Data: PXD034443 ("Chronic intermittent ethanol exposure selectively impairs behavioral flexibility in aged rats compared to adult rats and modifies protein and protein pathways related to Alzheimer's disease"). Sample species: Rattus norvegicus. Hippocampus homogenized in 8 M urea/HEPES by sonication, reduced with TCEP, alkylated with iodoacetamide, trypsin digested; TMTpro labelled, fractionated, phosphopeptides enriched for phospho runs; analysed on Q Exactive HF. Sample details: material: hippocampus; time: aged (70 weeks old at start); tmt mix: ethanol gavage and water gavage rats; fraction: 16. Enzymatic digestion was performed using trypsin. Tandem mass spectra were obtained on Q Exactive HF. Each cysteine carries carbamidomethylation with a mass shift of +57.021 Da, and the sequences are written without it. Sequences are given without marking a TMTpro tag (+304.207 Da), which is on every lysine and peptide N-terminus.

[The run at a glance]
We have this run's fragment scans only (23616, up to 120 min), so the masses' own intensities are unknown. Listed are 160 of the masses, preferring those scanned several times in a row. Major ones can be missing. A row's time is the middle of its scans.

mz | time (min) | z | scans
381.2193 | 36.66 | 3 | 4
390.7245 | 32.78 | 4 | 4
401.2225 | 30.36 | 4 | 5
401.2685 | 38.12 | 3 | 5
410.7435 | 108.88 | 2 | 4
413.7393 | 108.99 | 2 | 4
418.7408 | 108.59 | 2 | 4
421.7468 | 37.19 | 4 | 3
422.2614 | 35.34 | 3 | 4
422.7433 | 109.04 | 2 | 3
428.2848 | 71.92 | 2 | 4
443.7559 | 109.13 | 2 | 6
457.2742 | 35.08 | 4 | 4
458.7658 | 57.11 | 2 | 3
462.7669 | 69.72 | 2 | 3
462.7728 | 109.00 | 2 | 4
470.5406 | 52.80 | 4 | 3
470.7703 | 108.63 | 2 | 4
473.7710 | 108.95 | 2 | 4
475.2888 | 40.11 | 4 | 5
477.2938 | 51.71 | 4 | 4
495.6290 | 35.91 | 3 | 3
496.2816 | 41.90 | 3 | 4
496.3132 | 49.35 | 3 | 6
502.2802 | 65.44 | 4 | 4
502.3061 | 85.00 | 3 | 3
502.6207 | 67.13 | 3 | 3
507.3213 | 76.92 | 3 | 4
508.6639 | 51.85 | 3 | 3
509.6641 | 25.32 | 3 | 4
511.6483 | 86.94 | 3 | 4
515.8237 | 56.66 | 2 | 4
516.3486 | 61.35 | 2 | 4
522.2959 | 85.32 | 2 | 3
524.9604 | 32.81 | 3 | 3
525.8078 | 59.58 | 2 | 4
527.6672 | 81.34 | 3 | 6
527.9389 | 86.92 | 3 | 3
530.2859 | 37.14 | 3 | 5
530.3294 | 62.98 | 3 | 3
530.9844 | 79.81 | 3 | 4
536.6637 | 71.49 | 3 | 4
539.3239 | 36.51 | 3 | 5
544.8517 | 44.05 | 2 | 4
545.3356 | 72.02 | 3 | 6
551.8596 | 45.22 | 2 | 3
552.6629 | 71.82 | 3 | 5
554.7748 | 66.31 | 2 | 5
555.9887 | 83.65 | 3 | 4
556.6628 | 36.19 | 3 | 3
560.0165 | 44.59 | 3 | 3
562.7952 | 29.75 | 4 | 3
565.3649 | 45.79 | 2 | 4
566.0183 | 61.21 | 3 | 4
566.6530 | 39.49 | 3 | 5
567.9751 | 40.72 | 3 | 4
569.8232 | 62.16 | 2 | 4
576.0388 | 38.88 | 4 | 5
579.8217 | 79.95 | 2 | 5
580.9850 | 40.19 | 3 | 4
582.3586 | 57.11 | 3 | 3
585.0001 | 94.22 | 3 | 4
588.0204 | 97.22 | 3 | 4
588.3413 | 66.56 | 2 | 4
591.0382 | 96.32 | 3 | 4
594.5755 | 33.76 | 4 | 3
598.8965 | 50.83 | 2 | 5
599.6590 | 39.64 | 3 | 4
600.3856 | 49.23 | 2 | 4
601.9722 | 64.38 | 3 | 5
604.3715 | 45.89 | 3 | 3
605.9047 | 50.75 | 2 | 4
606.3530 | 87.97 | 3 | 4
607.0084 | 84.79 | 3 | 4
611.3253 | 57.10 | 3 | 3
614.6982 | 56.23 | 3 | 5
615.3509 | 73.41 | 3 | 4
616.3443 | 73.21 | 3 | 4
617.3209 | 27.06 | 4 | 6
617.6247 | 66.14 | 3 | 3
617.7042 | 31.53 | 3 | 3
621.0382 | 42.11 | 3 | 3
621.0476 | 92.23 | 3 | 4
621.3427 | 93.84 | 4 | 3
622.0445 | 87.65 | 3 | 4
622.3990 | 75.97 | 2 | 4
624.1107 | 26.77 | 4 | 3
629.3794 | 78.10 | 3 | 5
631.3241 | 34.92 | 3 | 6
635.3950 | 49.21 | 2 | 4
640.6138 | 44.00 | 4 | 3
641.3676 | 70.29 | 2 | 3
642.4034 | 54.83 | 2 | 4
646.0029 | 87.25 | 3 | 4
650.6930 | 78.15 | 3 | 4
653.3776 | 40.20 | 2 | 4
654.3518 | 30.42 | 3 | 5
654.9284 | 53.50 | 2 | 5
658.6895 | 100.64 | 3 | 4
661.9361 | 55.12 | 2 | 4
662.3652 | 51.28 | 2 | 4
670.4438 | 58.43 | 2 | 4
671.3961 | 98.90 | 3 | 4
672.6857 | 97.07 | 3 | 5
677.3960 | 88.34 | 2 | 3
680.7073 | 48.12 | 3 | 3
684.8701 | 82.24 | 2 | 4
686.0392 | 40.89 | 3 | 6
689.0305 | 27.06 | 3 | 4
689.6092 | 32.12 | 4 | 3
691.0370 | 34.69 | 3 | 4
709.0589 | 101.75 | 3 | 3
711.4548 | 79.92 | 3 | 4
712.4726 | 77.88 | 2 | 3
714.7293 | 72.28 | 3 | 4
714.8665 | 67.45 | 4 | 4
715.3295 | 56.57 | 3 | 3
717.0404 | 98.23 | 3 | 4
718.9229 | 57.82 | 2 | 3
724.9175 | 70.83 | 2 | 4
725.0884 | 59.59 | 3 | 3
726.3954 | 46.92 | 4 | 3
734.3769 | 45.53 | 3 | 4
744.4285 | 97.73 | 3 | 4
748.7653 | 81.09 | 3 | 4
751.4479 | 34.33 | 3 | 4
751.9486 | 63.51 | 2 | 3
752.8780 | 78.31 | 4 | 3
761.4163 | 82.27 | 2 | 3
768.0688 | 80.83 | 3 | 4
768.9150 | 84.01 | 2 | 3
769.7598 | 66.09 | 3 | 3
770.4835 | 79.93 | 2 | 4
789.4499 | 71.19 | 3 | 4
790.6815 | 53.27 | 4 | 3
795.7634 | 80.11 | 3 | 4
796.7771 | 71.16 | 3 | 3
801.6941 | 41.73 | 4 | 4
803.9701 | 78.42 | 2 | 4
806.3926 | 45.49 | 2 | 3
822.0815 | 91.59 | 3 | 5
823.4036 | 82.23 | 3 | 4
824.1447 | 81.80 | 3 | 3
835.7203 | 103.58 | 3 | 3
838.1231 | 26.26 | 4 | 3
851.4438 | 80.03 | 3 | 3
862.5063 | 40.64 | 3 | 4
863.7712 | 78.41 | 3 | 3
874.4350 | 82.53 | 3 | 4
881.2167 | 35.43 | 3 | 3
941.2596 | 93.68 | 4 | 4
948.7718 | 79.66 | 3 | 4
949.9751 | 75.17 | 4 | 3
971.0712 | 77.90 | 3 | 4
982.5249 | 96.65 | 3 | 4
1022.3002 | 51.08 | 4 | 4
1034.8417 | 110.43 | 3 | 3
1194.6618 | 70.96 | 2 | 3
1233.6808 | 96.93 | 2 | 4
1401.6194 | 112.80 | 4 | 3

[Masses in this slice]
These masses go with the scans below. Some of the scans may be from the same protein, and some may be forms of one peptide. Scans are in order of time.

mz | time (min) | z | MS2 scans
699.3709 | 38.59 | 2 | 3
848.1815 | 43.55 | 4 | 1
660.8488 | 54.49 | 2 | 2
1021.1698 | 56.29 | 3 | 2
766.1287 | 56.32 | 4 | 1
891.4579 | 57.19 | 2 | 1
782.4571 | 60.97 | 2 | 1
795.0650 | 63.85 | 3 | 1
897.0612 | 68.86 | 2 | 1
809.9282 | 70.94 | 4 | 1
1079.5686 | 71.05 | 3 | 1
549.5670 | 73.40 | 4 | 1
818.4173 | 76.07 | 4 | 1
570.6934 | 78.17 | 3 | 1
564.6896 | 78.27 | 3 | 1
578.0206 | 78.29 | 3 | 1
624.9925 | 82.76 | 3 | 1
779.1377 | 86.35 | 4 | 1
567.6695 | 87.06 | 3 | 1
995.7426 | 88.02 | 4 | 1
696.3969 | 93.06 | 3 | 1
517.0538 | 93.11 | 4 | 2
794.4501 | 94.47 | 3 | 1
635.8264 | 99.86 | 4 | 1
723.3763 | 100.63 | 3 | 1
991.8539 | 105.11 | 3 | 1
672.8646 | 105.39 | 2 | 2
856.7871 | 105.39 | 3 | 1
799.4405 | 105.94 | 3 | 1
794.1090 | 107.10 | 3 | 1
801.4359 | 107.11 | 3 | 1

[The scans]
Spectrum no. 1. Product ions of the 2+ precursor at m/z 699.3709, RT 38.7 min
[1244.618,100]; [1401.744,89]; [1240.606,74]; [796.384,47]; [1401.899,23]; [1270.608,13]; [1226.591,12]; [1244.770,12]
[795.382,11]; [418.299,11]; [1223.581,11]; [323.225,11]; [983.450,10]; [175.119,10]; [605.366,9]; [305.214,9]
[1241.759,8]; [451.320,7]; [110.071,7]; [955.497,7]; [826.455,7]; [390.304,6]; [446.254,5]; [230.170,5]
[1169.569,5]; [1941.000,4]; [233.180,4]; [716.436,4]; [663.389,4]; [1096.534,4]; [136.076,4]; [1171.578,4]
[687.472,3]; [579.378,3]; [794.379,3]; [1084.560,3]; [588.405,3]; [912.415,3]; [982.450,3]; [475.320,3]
Sequences that fit:
1. IADGYEQAAR (prob. 0.90)
Labelled peaks: 175.119: y1 | 794.379: y7 | 418.299: b1 | 390.304: a1 | 136.076: immonium Y | 305.214: tag ion

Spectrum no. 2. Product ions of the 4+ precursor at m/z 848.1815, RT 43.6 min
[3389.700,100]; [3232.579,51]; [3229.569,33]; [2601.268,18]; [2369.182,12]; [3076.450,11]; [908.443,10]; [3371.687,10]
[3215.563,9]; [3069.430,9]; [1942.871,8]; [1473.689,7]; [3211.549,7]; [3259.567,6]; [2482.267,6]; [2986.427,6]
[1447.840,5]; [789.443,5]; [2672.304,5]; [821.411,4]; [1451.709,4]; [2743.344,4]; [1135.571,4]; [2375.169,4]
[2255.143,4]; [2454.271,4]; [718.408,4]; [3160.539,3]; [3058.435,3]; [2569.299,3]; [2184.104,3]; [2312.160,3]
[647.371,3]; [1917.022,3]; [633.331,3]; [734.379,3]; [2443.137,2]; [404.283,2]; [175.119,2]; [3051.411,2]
Sequences that fit:
1. VNEAAPEKPQEDSGTAGGISSTSASVNR and a sodium ion in place of a proton (+21.982 Da), position not fixed by the fragments (prob. 0.90)
Labelled peaks: 175.119: y1 | 633.331: y6 | 734.379: y7 | 821.411: y8 | 908.443: y9 | 1135.571: y12 | 1451.709: y16 | 1942.871: y20 | 2375.169: y21 | 2601.268: y23 | 2672.304: y24 | 2743.344: y25 | 2986.427: y27 | 404.283: b1 | 647.371: b3 | 718.408: b4 | 789.443: b5 | 1447.840: b8 | 2184.104: b15 | 2255.143: b16 | 2312.160: b17 | 2369.182: b18 | 2482.267: b19 | 2569.299: b20 | 2454.271: a19 | 3389.700: p

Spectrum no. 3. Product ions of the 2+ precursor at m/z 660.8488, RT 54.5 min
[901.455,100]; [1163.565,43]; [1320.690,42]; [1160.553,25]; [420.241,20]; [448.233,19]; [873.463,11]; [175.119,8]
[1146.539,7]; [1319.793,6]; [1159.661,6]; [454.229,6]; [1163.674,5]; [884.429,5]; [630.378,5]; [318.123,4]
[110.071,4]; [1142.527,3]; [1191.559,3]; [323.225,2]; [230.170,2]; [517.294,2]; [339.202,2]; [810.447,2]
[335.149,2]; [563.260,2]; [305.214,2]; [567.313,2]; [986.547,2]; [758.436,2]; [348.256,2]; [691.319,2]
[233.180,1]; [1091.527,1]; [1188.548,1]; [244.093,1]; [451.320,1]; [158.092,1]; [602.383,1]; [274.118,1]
Sequences that fit:
1. DPLQDICR (prob. 0.99)
Labelled peaks: 175.119: y1 | 335.149: y2 | 448.233: y3 | 563.260: y4 | 691.319: y5 | 901.455: y7 | 420.241: b1 | 517.294: b2 | 630.378: b3 | 758.436: b4 | 873.463: b5 | 986.547: b6 | 158.092: y1-NH3 | 318.123: y2-NH3 | 884.429: y7-NH3 | 602.383: a3 | 1320.690: p | 244.093: internal QD | 339.202: internal PLQ | 454.229: internal PLQD | 567.313: internal PLQDI | 305.214: tag ion

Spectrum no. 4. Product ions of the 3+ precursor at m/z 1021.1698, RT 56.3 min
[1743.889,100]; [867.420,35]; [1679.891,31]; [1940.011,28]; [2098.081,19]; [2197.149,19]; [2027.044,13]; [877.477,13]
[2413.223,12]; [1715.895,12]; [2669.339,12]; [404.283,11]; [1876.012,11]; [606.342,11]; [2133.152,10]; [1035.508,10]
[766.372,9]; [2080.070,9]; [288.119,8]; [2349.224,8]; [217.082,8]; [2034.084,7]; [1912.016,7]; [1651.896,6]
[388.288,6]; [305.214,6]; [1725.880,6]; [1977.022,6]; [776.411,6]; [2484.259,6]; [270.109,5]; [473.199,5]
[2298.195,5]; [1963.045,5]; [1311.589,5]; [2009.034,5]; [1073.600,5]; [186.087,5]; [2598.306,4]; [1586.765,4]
Sequences that fit:
1. VSDCTPAM[Oxidation]EKPVSAVTDANASEAS (prob. 0.99)
Labelled peaks: 404.283: b1 | 606.342: b3 | 766.372: b4 | 867.420: b5 | 1035.508: b7 | 1311.589: b9 | 1743.889: b10 | 1940.011: b12 | 2027.044: b13 | 2098.081: b14 | 2197.149: b15 | 2298.195: b16 | 2413.223: b17 | 2484.259: b18 | 2598.306: b19 | 2669.339: b20 | 288.119: y3-H2O | 1679.891: b10-CH4SO | 1725.880: b10-H2O | 1876.012: b12-CH4SO | 1963.045: b13-CH4SO | 2009.034: b13-H2O | 2034.084: b14-CH4SO | 2080.070: b14-H2O | 2133.152: b15-CH4SO | 2349.224: b17-CH4SO | 1715.895: a10 | 1912.016: a12 | 186.087: internal AN | 217.082: internal TD | 877.477: internal PAM[Oxidation]EK | 305.214: tag ion

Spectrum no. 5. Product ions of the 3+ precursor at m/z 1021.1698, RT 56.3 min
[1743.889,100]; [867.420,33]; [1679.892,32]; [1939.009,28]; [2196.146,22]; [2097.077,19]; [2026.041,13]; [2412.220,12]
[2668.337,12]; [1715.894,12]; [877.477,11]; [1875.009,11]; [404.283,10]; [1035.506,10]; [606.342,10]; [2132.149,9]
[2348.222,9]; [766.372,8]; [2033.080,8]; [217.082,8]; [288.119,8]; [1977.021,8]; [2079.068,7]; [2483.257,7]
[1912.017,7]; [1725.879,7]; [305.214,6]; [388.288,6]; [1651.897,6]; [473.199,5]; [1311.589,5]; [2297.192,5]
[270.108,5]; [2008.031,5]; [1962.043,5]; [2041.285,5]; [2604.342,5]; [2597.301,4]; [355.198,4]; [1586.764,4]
The same precursor as scan 4 and at about the same time. The peaks in common include scan 4's b1, b3, b4, b5, b7, b9 and b10.
Sequences that fit:
1. VSDCTPAM[Oxidation]EKPVSAVTDANASEAS (prob. 0.90)
Labelled peaks: 404.283: b1 | 606.342: b3 | 766.372: b4 | 867.420: b5 | 1035.506: b7 | 1311.589: b9 | 1743.889: b10 | 288.119: y3-H2O | 1679.892: b10-CH4SO | 1725.879: b10-H2O | 1715.894: a10 | 355.198: internal PVSA | 877.477: internal PAM[Oxidation]EK | 305.214: tag ion

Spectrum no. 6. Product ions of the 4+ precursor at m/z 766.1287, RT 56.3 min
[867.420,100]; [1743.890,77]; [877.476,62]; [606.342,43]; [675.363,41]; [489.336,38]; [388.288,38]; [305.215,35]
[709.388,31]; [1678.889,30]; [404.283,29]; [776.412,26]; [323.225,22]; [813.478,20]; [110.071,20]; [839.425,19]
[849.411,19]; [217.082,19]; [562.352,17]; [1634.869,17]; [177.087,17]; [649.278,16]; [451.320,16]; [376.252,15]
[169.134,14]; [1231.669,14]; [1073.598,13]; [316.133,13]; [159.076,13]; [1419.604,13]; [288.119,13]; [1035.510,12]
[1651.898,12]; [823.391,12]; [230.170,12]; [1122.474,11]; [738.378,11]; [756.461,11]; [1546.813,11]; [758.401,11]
Same neutral mass as scan 4, in a different charge state and at about the same time. Recurring here: scan 4's b1, b3, b5, b7 and b10.
Sequences that fit:
1. VSDCTPAM[Oxidation]EKPVSAVTDANASEAS (prob. 0.90)
Labelled peaks: 177.087: y2 | 649.278: y7 | 404.283: b1 | 606.342: b3 | 867.420: b5 | 1035.510: b7 | 1743.890: b10 | 159.076: y2-H2O | 288.119: y3-H2O | 849.411: b5-H2O | 839.425: a5 | 316.133: internal PAM[Oxidation] | 709.388: internal M[Oxidation]EK | 877.476: internal PAM[Oxidation]EK | 305.215: tag ion

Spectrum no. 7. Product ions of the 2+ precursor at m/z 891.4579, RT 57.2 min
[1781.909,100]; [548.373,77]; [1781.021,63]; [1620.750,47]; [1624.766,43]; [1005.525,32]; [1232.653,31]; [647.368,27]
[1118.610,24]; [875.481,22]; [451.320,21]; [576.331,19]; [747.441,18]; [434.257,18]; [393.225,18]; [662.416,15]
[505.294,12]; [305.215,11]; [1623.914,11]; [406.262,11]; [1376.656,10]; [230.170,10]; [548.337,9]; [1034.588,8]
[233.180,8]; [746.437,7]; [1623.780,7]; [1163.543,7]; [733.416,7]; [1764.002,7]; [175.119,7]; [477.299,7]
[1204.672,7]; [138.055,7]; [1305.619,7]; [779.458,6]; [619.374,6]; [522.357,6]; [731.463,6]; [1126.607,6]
Sequences that fit:
1. TAAANAAAGAAEN[Deamidated]AFR (prob. 0.85)
Labelled peaks: 175.119: y1 | 393.225: y3 | 1163.543: y12 | 1305.619: y14 | 1376.656: y15 | 406.262: b1 | 477.299: b2 | 548.337: b3 | 619.374: b4 | 733.416: b5 | 1781.909: p | 305.215: tag ion

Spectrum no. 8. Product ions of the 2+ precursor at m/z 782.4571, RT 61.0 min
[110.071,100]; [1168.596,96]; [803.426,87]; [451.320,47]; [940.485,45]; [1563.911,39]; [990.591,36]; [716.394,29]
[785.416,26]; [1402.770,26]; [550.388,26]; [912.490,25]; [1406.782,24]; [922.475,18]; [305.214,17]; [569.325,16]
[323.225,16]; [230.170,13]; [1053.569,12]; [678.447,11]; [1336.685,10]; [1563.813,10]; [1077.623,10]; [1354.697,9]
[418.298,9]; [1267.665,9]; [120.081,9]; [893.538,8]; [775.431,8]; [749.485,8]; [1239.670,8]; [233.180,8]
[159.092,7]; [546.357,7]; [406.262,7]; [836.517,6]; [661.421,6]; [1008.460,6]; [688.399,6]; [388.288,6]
Sequences that fit:
1. IQMSYSVK (prob. 0.90)
Labelled peaks: 451.320: y1 | 550.388: y2 | 418.298: b1 | 546.357: b2 | 1563.911: p | 305.214: tag ion

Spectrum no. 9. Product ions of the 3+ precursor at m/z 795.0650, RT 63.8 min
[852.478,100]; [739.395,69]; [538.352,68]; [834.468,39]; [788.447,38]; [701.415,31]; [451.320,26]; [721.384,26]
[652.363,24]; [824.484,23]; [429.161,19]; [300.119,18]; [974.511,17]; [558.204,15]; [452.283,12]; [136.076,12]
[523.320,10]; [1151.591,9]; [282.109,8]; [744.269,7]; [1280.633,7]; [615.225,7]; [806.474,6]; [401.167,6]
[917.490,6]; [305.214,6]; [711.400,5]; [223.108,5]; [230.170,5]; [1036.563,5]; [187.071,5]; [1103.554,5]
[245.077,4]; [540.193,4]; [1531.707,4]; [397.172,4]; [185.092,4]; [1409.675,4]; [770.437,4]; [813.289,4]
Sequences that fit:
1. FAESLPSDEEGESYSK (prob. 0.99)
Labelled peaks: 451.320: y1 | 538.352: y2 | 701.415: y3 | 788.447: y4 | 917.490: y5 | 974.511: y6 | 1103.554: y7 | 1531.707: y11 | 452.283: b1 | 523.320: b2 | 652.363: b3 | 739.395: b4 | 852.478: b5 | 1036.563: b7 | 1151.591: b8 | 1280.633: b9 | 1409.675: b10 | 770.437: y4-H2O | 721.384: b4-H2O | 834.468: b5-H2O | 711.400: a4 | 824.484: a5 | 185.092: internal PS | 187.071: internal EG | 245.077: internal DE | 282.109: internal PSD-H2O | 300.119: internal PSD | 429.161: internal PSDE | 558.204: internal PSDEE | 615.225: internal PSDEEG | 136.076: immonium Y | 305.214: tag ion

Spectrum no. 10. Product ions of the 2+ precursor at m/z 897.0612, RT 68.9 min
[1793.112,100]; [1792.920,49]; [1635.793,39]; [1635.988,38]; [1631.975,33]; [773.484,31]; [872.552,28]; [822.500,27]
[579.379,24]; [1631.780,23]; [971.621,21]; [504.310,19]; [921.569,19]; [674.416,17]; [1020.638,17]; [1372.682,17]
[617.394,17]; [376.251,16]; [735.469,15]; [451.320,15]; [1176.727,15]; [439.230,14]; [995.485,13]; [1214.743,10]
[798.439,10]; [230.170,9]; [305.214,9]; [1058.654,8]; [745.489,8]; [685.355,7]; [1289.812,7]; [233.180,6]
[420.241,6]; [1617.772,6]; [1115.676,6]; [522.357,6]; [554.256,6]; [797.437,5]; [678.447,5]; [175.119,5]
Sequences that fit:
1. AQLGVVVSGVGAK (prob. 0.99)
Labelled peaks: 451.320: y1 | 522.357: y2 | 579.379: y3 | 678.447: y4 | 735.469: y5 | 822.500: y6 | 921.569: y7 | 1020.638: y8 | 1176.727: y10 | 1289.812: y11 | 376.251: b1 | 504.310: b2 | 617.394: b3 | 674.416: b4 | 773.484: b5 | 872.552: b6 | 971.621: b7 | 1058.654: b8 | 1115.676: b9 | 1214.743: b10 | 745.489: a5 | 1793.112: p | 305.214: tag ion

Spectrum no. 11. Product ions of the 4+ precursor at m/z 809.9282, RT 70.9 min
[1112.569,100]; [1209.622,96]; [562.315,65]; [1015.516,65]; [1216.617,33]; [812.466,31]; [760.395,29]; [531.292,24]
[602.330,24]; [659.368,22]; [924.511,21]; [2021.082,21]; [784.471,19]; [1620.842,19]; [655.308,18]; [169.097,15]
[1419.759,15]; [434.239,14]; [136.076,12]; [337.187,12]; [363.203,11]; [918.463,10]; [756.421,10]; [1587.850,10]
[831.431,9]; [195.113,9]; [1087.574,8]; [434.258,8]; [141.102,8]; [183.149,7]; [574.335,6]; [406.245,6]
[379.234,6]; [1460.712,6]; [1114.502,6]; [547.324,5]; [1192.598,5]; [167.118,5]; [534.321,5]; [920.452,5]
Sequences that fit:
1. EQPPPAYEPPAPAPAPLPPPSAPSVQSSR (prob. 0.99)
Labelled peaks: 760.395: y7 | 831.431: y8 | 918.463: y9 | 1015.516: y10 | 1112.569: y11 | 1209.622: y12 | 1419.759: y14 | 1587.850: y16 | 2021.082: y21 | 434.258: b1 | 562.315: b2 | 659.368: b3 | 756.421: b4 | 924.511: b6 | 1087.574: b7 | 1216.617: b8 | 534.321: a2 | 141.102: internal PA-CO | 167.118: internal PP-CO | 169.097: internal PA | 195.113: internal PP | 337.187: internal PAPA | 363.203: internal PPPA | 379.234: internal PAPL | 434.239: internal PPAPA | 531.292: internal PPAPAP | 547.324: internal PAPAPL | 655.308: internal PPPAYE | 136.076: immonium Y

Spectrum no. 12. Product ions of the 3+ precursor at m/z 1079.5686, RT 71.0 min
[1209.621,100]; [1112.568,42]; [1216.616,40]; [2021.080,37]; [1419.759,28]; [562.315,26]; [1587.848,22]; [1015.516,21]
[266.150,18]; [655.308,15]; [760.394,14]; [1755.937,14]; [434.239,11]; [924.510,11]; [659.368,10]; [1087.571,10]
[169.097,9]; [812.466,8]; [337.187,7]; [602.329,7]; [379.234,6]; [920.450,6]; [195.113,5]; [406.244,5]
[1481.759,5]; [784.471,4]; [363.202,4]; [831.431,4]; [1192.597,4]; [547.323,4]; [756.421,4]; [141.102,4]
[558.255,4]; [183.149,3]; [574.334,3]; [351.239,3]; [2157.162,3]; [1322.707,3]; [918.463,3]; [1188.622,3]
The same neutral mass as scan 11, at another charge and at about the same time. Shared peaks include scan 11's y8, y9, y10, y11, y12, y14, y16 and y21.
Sequences that fit:
1. EQPPPAYEPPAPAPAPLPPPSAPSVQSSR (prob. 0.99)
Labelled peaks: 760.394: y7 | 831.431: y8 | 918.463: y9 | 1015.516: y10 | 1112.568: y11 | 1209.621: y12 | 1322.707: y13 | 1419.759: y14 | 1587.848: y16 | 1755.937: y18 | 2021.080: y21 | 562.315: b2 | 659.368: b3 | 756.421: b4 | 924.510: b6 | 1087.571: b7 | 1216.616: b8 | 1481.759: b11 | 1188.622: a8 | 141.102: internal PA-CO | 169.097: internal PA | 195.113: internal PP | 266.150: internal PPA | 337.187: internal PAPA | 363.202: internal PPPA | 379.234: internal PAPL | 434.239: internal PPAPA | 547.323: internal PAPAPL | 558.255: internal PPAYE | 655.308: internal PPPAYE

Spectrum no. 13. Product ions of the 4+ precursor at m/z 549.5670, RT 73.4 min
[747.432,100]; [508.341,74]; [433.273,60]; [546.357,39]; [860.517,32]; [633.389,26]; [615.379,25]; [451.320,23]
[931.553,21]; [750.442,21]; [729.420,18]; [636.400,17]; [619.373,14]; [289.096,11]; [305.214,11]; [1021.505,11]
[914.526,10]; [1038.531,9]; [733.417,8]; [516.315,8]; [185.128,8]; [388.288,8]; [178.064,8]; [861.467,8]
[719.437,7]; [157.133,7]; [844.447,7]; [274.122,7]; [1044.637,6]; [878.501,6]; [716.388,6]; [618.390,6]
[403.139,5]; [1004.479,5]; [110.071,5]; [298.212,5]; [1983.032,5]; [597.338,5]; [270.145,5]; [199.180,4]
Sequences that fit:
1. QLSNLALLCQNQGK (prob. 0.99)
Labelled peaks: 451.320: y1 | 508.341: y2 | 636.400: y3 | 750.442: y4 | 878.501: y5 | 1038.531: y6 | 433.273: b1 | 546.357: b2 | 633.389: b3 | 747.432: b4 | 860.517: b5 | 931.553: b6 | 1044.637: b7 | 618.390: y3-H2O | 619.373: y3-NH3 | 733.417: y4-NH3 | 861.467: y5-NH3 | 1021.505: y6-NH3 | 615.379: b3-H2O | 729.420: b4-H2O | 914.526: b6-NH3 | 719.437: a4 | 157.133: internal LA-CO | 185.128: internal LA | 274.122: internal LC | 289.096: internal CQ | 298.212: internal LAL | 403.139: internal CQN | 305.214: tag ion

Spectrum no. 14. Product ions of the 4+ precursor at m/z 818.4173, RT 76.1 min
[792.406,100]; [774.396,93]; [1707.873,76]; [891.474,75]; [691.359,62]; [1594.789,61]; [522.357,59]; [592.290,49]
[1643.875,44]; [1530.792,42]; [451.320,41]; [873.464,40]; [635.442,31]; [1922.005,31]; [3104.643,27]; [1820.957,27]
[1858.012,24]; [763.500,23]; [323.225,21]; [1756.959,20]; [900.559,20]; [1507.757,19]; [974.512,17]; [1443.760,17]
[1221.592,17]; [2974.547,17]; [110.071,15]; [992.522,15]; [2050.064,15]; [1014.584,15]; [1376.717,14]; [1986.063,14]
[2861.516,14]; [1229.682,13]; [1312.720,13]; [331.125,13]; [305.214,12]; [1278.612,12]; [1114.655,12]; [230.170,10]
Sequences that fit:
1. DGDVTVTNDGATILSMM[Oxidation]DVDHQIAK (prob. 0.90)
2. DGDVTVTNDGATILSM[Oxidation]MDVDHQIAK (prob. 0.05)
Labelled peaks (first sequence): 451.320: y1 | 522.357: y2 | 635.442: y3 | 763.500: y4 | 900.559: y5 | 1114.655: y7 | 1229.682: y8 | 1376.717: y9 | 1507.757: y10 | 1594.789: y11 | 1707.873: y12 | 1820.957: y13 | 1922.005: y14 | 2050.064: y16 | 592.290: b3 | 691.359: b4 | 792.406: b5 | 891.474: b6 | 992.522: b7 | 1221.592: b9 | 1278.612: b10 | 1312.720: y9-CH4SO | 1443.760: y10-CH4SO | 1530.792: y11-CH4SO | 1643.875: y12-CH4SO | 1756.959: y13-CH4SO | 1858.012: y14-CH4SO | 1986.063: y16-CH4SO | 774.396: b5-H2O | 873.464: b6-H2O | 974.512: b7-H2O | 331.125: internal TND | 110.071: immonium H | 305.214: tag ion

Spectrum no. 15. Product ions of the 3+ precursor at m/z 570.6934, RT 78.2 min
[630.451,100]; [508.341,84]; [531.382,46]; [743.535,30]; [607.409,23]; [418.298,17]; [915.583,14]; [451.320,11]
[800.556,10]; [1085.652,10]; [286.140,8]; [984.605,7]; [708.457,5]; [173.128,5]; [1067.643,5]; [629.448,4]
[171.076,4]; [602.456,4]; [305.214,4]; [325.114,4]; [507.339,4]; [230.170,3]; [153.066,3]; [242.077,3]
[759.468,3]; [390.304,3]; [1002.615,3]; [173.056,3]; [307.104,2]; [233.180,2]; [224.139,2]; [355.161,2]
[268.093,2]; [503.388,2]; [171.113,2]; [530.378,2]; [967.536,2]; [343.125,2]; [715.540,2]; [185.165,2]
Sequences that fit:
1. LIVIGDSTVGK (prob. 0.99)
Labelled peaks: 451.320: y1 | 508.341: y2 | 607.409: y3 | 708.457: y4 | 967.536: y7 | 418.298: b1 | 531.382: b2 | 630.451: b3 | 743.535: b4 | 800.556: b5 | 915.583: b6 | 1002.615: b7 | 984.605: b7-H2O | 1085.652: b8-H2O | 390.304: a1 | 503.388: a2 | 602.456: a3 | 715.540: a4 | 171.113: internal IG | 173.056: internal GD | 286.140: internal IGD | 305.214: tag ion

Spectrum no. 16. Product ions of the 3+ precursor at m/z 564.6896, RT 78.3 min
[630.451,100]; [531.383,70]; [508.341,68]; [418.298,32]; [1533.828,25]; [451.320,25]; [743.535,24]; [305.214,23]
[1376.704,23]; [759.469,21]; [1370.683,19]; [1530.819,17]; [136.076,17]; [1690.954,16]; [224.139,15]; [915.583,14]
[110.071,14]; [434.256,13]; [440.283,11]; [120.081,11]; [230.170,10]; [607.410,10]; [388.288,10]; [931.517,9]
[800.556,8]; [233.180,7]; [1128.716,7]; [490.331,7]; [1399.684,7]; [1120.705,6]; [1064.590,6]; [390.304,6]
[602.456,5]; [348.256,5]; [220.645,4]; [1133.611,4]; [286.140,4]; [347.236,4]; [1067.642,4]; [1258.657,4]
Sequences that fit:
1. LIVIGDST[Dehydrated]VGK (prob. 0.50)
2. LIVIGDS[Dehydrated]TVGK (prob. 0.40)
Labelled peaks (first sequence): 451.320: y1 | 508.341: y2 | 607.410: y3 | 418.298: b1 | 531.383: b2 | 630.451: b3 | 743.535: b4 | 800.556: b5 | 915.583: b6 | 490.331: y2-H2O | 759.469: y5-H2O | 931.517: y7-H2O | 1067.642: b8-H2O | 390.304: a1 | 602.456: a3 | 286.140: internal IGD | 305.214: tag ion

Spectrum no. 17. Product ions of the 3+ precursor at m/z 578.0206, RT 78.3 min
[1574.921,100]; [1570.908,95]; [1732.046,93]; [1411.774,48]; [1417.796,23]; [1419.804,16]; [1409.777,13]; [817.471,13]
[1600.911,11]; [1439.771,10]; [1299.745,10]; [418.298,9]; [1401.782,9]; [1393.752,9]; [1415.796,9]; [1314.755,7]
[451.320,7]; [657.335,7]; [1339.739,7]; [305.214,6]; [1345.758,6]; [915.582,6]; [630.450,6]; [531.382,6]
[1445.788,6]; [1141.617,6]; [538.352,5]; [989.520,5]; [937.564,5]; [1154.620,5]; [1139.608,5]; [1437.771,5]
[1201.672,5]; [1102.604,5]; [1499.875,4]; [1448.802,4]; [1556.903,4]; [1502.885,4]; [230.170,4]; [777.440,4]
Sequences that fit:
1. LIVIGDSTVGK + a sodium ion in place of a proton (+21.982 Da) (site open) (prob. 0.40)
Labelled peaks: 451.320: y1 | 989.520: y7 | 1102.604: y8 | 1201.672: y9 | 1314.755: y10 | 418.298: b1 | 531.382: b2 | 630.450: b3 | 937.564: b6 | 1732.046: p | 305.214: tag ion

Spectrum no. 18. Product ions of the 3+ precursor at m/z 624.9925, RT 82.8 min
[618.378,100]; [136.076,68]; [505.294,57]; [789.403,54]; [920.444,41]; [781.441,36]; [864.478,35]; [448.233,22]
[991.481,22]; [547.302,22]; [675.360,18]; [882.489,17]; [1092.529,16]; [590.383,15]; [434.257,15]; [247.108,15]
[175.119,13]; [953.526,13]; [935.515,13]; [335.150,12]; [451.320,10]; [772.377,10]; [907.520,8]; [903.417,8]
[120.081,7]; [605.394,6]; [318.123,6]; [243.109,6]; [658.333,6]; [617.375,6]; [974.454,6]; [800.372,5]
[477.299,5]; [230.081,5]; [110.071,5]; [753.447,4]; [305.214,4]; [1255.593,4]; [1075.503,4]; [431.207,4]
Sequences that fit:
1. EAIYTAMNQVLCR (prob. 0.99)
Labelled peaks: 175.119: y1 | 335.150: y2 | 448.233: y3 | 547.302: y4 | 675.360: y5 | 789.403: y6 | 920.444: y7 | 991.481: y8 | 1092.529: y9 | 1255.593: y10 | 434.257: b1 | 505.294: b2 | 618.378: b3 | 781.441: b4 | 882.489: b5 | 953.526: b6 | 318.123: y2-NH3 | 431.207: y3-NH3 | 658.333: y5-NH3 | 772.377: y6-NH3 | 903.417: y7-NH3 | 974.454: y8-NH3 | 1075.503: y9-NH3 | 864.478: b5-H2O | 935.515: b6-H2O | 477.299: a2 | 590.383: a3 | 753.447: a4 | 243.109: internal NQ | 136.076: immonium Y | 305.214: tag ion

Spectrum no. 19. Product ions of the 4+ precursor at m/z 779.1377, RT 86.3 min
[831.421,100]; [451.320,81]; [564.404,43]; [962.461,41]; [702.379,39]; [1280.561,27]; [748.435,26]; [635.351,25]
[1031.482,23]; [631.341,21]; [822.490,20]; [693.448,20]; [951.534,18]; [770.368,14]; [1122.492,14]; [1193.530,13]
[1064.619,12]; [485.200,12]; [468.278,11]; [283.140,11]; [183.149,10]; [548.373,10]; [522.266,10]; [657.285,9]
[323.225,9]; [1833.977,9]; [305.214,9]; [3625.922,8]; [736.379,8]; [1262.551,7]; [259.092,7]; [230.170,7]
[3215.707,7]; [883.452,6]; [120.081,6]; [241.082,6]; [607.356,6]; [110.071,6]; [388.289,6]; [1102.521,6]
Sequences that fit:
1. YYAEMCASPGQSDTALLEEELK (prob. 0.99)
Labelled peaks: 451.320: y1 | 564.404: y2 | 693.448: y3 | 822.490: y4 | 951.534: y5 | 1064.619: y6 | 1833.977: y14 | 468.278: b1 | 631.341: b2 | 702.379: b3 | 831.421: b4 | 962.461: b5 | 1122.492: b6 | 1193.530: b7 | 1280.561: b8 | 1262.551: b8-H2O | 241.082: internal EE-H2O | 259.092: internal EE | 283.140: internal PGQ | 485.200: internal PGQSD | 305.214: tag ion

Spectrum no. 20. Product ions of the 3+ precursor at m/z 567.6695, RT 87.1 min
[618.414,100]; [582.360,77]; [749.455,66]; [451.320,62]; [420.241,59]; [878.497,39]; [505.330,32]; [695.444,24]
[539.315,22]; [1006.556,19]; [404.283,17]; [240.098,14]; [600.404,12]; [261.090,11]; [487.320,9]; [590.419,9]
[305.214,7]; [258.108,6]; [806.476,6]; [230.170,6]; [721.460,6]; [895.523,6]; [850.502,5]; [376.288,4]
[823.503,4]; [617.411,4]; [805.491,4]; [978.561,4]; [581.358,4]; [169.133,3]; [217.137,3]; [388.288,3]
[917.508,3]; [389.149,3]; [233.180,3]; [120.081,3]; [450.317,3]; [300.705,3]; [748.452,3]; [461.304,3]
Sequences that fit:
1. VTLMEQLMK (prob. 0.99)
Labelled peaks: 451.320: y1 | 582.360: y2 | 695.444: y3 | 823.503: y4 | 404.283: b1 | 505.330: b2 | 618.414: b3 | 749.455: b4 | 878.497: b5 | 1006.556: b6 | 805.491: y4-H2O | 806.476: y4-NH3 | 487.320: b2-H2O | 600.404: b3-H2O | 376.288: a1 | 590.419: a3 | 721.460: a4 | 850.502: a5 | 978.561: a6 | 240.098: internal EQ-H2O | 258.108: internal EQ | 261.090: internal ME | 389.149: internal MEQ | 305.214: tag ion

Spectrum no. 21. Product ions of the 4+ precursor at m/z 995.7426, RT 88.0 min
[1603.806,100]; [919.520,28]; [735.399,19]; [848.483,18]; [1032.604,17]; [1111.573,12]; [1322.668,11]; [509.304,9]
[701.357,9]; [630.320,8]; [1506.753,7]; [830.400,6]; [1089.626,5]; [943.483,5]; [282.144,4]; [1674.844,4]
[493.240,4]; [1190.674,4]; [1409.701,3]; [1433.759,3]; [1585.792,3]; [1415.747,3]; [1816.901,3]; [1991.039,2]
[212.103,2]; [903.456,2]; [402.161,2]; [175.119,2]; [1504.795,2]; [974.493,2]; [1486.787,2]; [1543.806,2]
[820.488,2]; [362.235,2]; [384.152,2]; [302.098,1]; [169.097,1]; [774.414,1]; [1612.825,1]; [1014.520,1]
Sequences that fit:
1. GFPELALGTQDAGSEGAADDVAPPSPNPALEAPTQER (prob. 0.99)
Labelled peaks: 175.119: y1 | 630.320: y5 | 701.357: y6 | 830.400: y7 | 943.483: y8 | 1014.520: y9 | 1111.573: y10 | 1322.668: y12 | 1409.701: y13 | 1506.753: y14 | 1603.806: y15 | 1674.844: y16 | 362.235: b1 | 509.304: b2 | 735.399: b4 | 848.483: b5 | 919.520: b6 | 1032.604: b7 | 1089.626: b8 | 1190.674: b9 | 1433.759: b11 | 1504.795: b12 | 1585.792: y15-H2O | 1415.747: b11-H2O | 1486.787: b12-H2O | 1543.806: b13-H2O | 1816.901: b16-H2O | 820.488: a5 | 169.097: internal AP | 212.103: internal PN | 282.144: internal PPS | 302.098: internal ADD | 402.161: internal GTQD | 493.240: internal PPSPN

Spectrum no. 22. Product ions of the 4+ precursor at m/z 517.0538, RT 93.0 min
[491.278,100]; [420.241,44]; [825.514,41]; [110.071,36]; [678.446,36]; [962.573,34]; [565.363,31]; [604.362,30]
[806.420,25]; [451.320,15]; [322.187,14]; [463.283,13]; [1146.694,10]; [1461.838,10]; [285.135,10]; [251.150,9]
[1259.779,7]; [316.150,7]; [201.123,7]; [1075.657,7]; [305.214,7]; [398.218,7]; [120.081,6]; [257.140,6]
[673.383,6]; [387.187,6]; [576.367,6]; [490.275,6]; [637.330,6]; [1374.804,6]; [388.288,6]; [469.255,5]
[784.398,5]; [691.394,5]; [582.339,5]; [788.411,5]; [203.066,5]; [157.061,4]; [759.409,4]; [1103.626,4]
Sequences that fit:
1. DALSDLALHFLNK (prob. 0.99)
Labelled peaks: 451.320: y1 | 565.363: y2 | 678.446: y3 | 825.514: y4 | 962.573: y5 | 1075.657: y6 | 1146.694: y7 | 1259.779: y8 | 1374.804: y9 | 1461.838: y10 | 420.241: b1 | 491.278: b2 | 604.362: b3 | 691.394: b4 | 806.420: b5 | 1103.626: b8 | 673.383: b4-H2O | 788.411: b5-H2O | 463.283: a2 | 576.367: a3 | 201.123: internal LS | 203.066: internal SD | 251.150: internal LH | 257.140: internal HF-CO | 285.135: internal HF | 316.150: internal LSD | 322.187: internal ALH | 387.187: internal ALSD | 398.218: internal LHF | 469.255: internal ALHF | 110.071: immonium H | 120.081: immonium F | 305.214: tag ion

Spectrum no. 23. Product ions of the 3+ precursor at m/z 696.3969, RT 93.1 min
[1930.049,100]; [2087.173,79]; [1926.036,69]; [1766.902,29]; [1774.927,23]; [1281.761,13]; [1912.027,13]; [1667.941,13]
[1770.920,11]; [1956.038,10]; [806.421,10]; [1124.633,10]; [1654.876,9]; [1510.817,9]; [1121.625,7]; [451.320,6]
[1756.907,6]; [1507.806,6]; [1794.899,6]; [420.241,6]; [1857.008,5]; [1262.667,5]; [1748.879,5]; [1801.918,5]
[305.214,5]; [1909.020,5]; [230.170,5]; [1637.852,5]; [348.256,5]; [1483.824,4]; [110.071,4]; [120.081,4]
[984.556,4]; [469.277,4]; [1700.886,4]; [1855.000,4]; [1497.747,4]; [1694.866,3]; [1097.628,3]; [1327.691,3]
Sequences that fit: no reliable match

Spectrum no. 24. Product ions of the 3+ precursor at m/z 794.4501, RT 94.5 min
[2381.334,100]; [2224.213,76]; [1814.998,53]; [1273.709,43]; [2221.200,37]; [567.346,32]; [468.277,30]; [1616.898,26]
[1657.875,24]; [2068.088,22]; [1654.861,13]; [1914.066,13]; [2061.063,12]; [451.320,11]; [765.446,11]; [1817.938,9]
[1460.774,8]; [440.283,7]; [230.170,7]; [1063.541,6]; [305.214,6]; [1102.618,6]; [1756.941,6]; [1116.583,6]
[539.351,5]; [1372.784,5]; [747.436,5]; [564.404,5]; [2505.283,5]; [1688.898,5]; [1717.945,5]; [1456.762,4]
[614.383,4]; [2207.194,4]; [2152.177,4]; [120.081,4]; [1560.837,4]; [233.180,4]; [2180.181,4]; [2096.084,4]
Sequences that fit: no confident match

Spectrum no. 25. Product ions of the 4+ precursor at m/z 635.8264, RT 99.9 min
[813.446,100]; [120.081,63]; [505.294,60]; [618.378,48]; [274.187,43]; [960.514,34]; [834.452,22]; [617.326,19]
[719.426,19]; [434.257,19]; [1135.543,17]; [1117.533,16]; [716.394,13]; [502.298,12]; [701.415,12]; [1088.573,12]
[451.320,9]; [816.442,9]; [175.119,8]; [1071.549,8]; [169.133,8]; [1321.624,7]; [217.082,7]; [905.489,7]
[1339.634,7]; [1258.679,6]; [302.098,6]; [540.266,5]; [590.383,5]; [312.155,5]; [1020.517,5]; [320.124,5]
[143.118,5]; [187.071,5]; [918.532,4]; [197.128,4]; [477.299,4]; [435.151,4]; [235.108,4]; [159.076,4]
Sequences that fit:
1. EALTDADDFGLQFPVDLDVR (prob. 0.99)
Labelled peaks: 175.119: y1 | 274.187: y2 | 502.298: y4 | 617.326: y5 | 716.394: y6 | 813.446: y7 | 960.514: y8 | 1088.573: y9 | 1258.679: y11 | 434.257: b1 | 505.294: b2 | 618.378: b3 | 719.426: b4 | 834.452: b5 | 905.489: b6 | 1020.517: b7 | 1135.543: b8 | 1339.634: b10 | 1071.549: y9-NH3 | 701.415: b4-H2O | 816.442: b5-H2O | 1117.533: b8-H2O | 1321.624: b10-H2O | 477.299: a2 | 590.383: a3 | 159.076: internal DA-CO | 169.133: internal PV-CO | 187.071: internal DA | 197.128: internal PV | 217.082: internal TD | 302.098: internal DAD | 312.155: internal PVD | 320.124: internal DFG | 435.151: internal DDFG | 540.266: internal PVDLD | 120.081: immonium F

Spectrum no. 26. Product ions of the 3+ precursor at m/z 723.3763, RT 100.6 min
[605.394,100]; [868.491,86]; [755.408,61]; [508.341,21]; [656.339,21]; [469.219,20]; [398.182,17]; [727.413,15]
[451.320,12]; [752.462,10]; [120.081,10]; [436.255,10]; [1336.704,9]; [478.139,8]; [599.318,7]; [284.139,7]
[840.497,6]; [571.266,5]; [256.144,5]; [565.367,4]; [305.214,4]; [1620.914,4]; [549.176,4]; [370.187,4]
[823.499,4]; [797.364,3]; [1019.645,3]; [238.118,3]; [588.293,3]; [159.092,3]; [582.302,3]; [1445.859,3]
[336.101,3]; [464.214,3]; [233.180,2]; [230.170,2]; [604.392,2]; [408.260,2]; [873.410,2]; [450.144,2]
Sequences that fit: no peptide assigned

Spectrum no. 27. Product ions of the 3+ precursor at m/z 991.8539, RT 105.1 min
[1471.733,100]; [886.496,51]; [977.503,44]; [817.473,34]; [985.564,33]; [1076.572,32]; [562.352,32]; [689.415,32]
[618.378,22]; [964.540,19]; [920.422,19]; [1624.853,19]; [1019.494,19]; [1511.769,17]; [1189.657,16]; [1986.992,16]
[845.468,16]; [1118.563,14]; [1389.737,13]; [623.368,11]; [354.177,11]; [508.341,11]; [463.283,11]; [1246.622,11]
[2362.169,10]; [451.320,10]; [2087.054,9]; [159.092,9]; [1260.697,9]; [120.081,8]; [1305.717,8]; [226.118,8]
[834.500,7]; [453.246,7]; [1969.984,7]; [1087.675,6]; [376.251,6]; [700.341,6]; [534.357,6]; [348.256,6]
Sequences that fit:
1. EALAQCVLAEIPQQVVGYFNTYR (prob. 0.98)
Labelled peaks: 700.341: y5 | 920.422: y7 | 1019.494: y8 | 1118.563: y9 | 1246.622: y10 | 1471.733: y12 | 618.378: b3 | 689.415: b4 | 817.473: b5 | 977.503: b6 | 1076.572: b7 | 1189.657: b8 | 1260.697: b9 | 1389.737: b10 | 226.118: internal PQ | 354.177: internal PQQ | 453.246: internal PQQV | 120.081: immonium F

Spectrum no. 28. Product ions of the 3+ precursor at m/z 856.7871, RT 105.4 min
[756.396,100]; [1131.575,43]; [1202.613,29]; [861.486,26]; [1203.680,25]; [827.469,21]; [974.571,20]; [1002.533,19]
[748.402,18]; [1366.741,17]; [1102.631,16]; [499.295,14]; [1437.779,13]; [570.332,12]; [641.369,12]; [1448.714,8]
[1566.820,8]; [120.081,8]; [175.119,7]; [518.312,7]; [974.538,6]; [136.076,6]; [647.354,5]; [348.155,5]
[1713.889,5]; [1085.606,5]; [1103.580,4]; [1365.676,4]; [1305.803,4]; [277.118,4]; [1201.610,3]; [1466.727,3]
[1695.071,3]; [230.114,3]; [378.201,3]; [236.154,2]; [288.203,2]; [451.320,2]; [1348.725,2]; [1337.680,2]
Sequences that fit:
1. GHAADVFEAYTQLLTEMVLR (prob. 0.99)
Labelled peaks: 175.119: y1 | 288.203: y2 | 518.312: y4 | 647.354: y5 | 748.402: y6 | 861.486: y7 | 974.571: y8 | 1102.631: y9 | 1203.680: y10 | 1366.741: y11 | 1437.779: y12 | 1566.820: y13 | 1713.889: y14 | 499.295: b2 | 570.332: b3 | 641.369: b4 | 756.396: b5 | 1002.533: b7 | 1131.575: b8 | 1202.613: b9 | 1365.676: b10 | 1466.727: b11 | 1085.606: y9-NH3 | 1348.725: y11-H2O | 1448.714: b11-H2O | 974.538: a7 | 1103.580: a8 | 1337.680: a10 | 230.114: internal TQ | 277.118: internal FE | 348.155: internal FEA | 120.081: immonium F | 136.076: immonium Y

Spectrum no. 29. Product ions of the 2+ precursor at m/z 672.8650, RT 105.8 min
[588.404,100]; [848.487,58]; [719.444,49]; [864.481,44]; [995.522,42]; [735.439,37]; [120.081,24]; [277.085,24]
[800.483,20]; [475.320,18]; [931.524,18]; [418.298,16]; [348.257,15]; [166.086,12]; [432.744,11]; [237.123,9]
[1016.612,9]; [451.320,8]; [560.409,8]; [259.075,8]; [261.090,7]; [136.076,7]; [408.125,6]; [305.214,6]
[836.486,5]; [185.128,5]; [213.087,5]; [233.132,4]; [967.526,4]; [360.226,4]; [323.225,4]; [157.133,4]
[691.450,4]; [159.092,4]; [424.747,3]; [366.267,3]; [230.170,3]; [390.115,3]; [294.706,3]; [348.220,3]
Sequences that fit:
1. LGLMEM[Oxidation]IAF (prob. 0.95)
Labelled peaks: 166.086: y1 | 237.123: y2 | 418.298: b1 | 475.320: b2 | 588.404: b3 | 719.444: b4 | 848.487: b5 | 995.522: b6 | 931.524: b6-CH4SO | 560.409: a3 | 691.450: a4 | 967.526: a6 | 157.133: internal IA-CO | 185.128: internal IA | 259.075: internal EM[Oxidation]-H2O | 261.090: internal ME | 277.085: internal EM[Oxidation] | 390.115: internal MEM[Oxidation]-H2O | 408.125: internal MEM[Oxidation] | 120.081: immonium F | 305.214: tag ion

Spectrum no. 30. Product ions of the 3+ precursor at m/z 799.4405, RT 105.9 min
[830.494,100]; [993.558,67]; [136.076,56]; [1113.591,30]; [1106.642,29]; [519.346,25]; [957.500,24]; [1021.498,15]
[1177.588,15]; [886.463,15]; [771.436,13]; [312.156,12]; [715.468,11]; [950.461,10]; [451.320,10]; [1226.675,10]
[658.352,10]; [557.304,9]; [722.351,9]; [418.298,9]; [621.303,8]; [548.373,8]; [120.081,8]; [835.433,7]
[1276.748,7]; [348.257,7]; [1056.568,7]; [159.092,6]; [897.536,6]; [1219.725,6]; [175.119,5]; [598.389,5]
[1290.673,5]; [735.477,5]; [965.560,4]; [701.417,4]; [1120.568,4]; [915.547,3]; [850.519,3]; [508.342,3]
Sequences that fit:
1. ITPVDYLLGVADLTGELM[Oxidation]R (prob. 0.99)
Labelled peaks: 175.119: y1 | 621.303: y5 | 722.351: y6 | 835.433: y7 | 950.461: y8 | 1021.498: y9 | 1120.568: y10 | 1177.588: y11 | 1290.673: y12 | 418.298: b1 | 519.346: b2 | 715.468: b4 | 830.494: b5 | 993.558: b6 | 1106.642: b7 | 1219.725: b8 | 1276.748: b9 | 557.304: y5-CH4SO | 658.352: y6-CH4SO | 771.436: y7-CH4SO | 886.463: y8-CH4SO | 957.500: y9-CH4SO | 1056.568: y10-CH4SO | 1113.591: y11-CH4SO | 1226.675: y12-CH4SO | 598.389: b3-H2O | 965.560: a6 | 312.156: internal PVD | 136.076: immonium Y

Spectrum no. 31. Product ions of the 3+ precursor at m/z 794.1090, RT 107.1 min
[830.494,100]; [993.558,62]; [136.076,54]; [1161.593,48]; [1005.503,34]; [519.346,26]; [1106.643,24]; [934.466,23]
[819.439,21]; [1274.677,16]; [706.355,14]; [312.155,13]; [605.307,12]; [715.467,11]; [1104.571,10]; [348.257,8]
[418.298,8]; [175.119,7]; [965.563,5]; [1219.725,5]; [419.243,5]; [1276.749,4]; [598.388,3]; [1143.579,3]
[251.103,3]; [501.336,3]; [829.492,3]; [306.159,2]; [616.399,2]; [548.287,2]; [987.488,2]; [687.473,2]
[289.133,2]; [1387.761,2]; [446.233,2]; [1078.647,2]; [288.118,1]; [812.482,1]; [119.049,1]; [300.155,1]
Against scan 30, the neutral mass is about 15.99 Da lighter. Recurring here: that scan's b2, b4, b5, b6, b7, b8, b9 and y1. Shifted by that mass: scan 30's y5 to 605.307, y6 to 706.355, y7 to 819.439, y8 to 934.466, y9 to 1005.503.
Sequences that fit:
1. ITPVDYLLGVADLTGELMR (prob. 0.99)
Labelled peaks: 175.119: y1 | 306.159: y2 | 419.243: y3 | 548.287: y4 | 605.307: y5 | 706.355: y6 | 819.439: y7 | 934.466: y8 | 1005.503: y9 | 1104.571: y10 | 1161.593: y11 | 1274.677: y12 | 1387.761: y13 | 418.298: b1 | 519.346: b2 | 616.399: b3 | 715.467: b4 | 830.494: b5 | 993.558: b6 | 1106.643: b7 | 1219.725: b8 | 1276.749: b9 | 289.133: y2-NH3 | 987.488: y9-H2O | 1143.579: y11-H2O | 501.336: b2-H2O | 598.388: b3-H2O | 812.482: b5-H2O | 687.473: a4 | 965.563: a6 | 1078.647: a7 | 288.118: internal TGE | 300.155: internal ADL | 312.155: internal PVD | 136.076: immonium Y

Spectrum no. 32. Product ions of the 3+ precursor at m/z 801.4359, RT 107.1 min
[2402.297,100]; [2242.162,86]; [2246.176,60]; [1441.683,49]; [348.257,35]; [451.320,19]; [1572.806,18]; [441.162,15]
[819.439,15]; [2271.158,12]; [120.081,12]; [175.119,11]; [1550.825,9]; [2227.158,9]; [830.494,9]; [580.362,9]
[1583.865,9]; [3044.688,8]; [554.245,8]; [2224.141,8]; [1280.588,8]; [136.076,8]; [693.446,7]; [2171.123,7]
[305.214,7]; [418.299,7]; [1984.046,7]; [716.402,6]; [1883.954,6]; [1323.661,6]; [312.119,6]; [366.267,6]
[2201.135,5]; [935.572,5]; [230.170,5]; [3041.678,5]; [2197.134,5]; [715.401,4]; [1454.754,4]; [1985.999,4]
Sequences that fit:
1. ITPVDYLLGVADLTGELMR + a sodium ion in place of a proton (+21.982 Da) (site open) (prob. 0.40)
Labelled peaks: 175.119: y1 | 819.439: y7 | 1550.825: y14 | 1883.954: y17 | 418.299: b1 | 1583.865: b12 | 1984.046: b16 | 2402.297: p | 136.076: immonium Y | 305.214: tag ion

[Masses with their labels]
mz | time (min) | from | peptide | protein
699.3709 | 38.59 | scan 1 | IADGYEQAAR | Cct5
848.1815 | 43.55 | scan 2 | VNEAAPEKPQEDSGTAGGISSTSASVNR + a sodium ion in place of a proton (+21.982 Da) (site open) | Ubr4
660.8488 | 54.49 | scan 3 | DPLQDICR | Pgm2l1
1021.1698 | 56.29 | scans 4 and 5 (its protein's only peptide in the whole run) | VSDCTPAM[Oxidation]EKPVSAVTDANASEAS | Gorasp2 (rests on one peptide)
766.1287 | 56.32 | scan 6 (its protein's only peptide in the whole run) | VSDCTPAM[Oxidation]EKPVSAVTDANASEAS | Gorasp2 (rests on one peptide)
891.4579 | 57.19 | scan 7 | TAAANAAAGAAEN[Deamidated]AFR | Scamp3
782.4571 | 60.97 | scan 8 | IQMSYSVK | Tm9sf3
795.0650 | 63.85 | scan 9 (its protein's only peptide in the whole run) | FAESLPSDEEGESYSK | Penk (rests on one peptide)
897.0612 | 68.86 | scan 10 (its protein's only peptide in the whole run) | AQLGVVVSGVGAK | Tmem132a (rests on one peptide)
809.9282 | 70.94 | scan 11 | EQPPPAYEPPAPAPAPLPPPSAPSVQSSR | Scamp3
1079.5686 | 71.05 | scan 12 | EQPPPAYEPPAPAPAPLPPPSAPSVQSSR | Scamp3
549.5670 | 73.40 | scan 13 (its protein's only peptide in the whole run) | QLSNLALLCQNQGK | Klc2 (rests on one peptide)
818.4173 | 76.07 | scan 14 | DGDVTVTNDGATILSMM[Oxidation]DVDHQIAK (site uncertain) | Cct5
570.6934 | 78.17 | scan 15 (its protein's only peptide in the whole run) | LIVIGDSTVGK | Rab39a (rests on one peptide)
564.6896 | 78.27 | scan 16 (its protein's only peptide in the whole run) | LIVIGDST[Dehydrated]VGK (site uncertain) | Rab39a (rests on one peptide)
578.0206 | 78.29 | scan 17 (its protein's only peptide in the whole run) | LIVIGDSTVGK plus a sodium ion in place of a proton (+21.982 Da), site not determined (only a guess) | Rab39a, if the peptide is right (rests on one peptide)
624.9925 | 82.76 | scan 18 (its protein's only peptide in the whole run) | EAIYTAMNQVLCR | Acad10 (rests on one peptide)
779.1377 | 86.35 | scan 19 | YYAEMCASPGQSDTALLEEELK | Pgm2l1
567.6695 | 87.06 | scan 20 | VTLMEQLMK | Pgm2l1
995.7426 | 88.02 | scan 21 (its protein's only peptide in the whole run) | GFPELALGTQDAGSEGAADDVAPPSPNPALEAPTQER | Plch2 (rests on one peptide)
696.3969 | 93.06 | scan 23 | unknown | -
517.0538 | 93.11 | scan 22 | DALSDLALHFLNK | Cct4
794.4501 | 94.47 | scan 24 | unknown | -
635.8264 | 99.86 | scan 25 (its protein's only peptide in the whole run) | EALTDADDFGLQFPVDLDVR | Plscr3 (rests on one peptide)
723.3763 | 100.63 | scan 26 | unknown | -
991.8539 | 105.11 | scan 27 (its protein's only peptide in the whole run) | EALAQCVLAEIPQQVVGYFNTYR | Cpne3 (rests on one peptide)
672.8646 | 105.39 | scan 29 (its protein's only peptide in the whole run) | LGLMEM[Oxidation]IAF | Gpd1 (rests on one peptide)
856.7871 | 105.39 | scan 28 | GHAADVFEAYTQLLTEMVLR | Ubr4
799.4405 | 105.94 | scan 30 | ITPVDYLLGVADLTGELM[Oxidation]R | Tsnax
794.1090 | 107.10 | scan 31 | ITPVDYLLGVADLTGELMR | Tsnax
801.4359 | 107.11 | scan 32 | ITPVDYLLGVADLTGELMR with a sodium ion in place of a proton (+21.982 Da); the site is not settled (only a guess) | Tsnax, if the peptide is right

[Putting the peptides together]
- Scans 1 and 14: 2 peptides of T-complex protein 1 subunit epsilon (Cct5, Q68FQ0). These scans cover residues 65-89 and 133-142 of its 541 residues.
- Scans 2 and 28: 2 peptides of E3 ubiquitin-protein ligase UBR4 (Ubr4, Q2TL32). These scans cover residues 3159-3178 and 3778-3805 of its 5194 residues.
- Scans 3, 19 and 20: 3 peptides of RCG40012, isoform CRA_a (Pgm2l1, A6I6M0). These scans cover residues 230-237, 468-476 and 577-598 of its 621 residues.
- Scans 7, 11 and 12: 2 peptides of Secretory carrier-associated membrane protein (Scamp3, E9PTW1). These scans cover residues 48-76 and 333-348 of its 350 residues.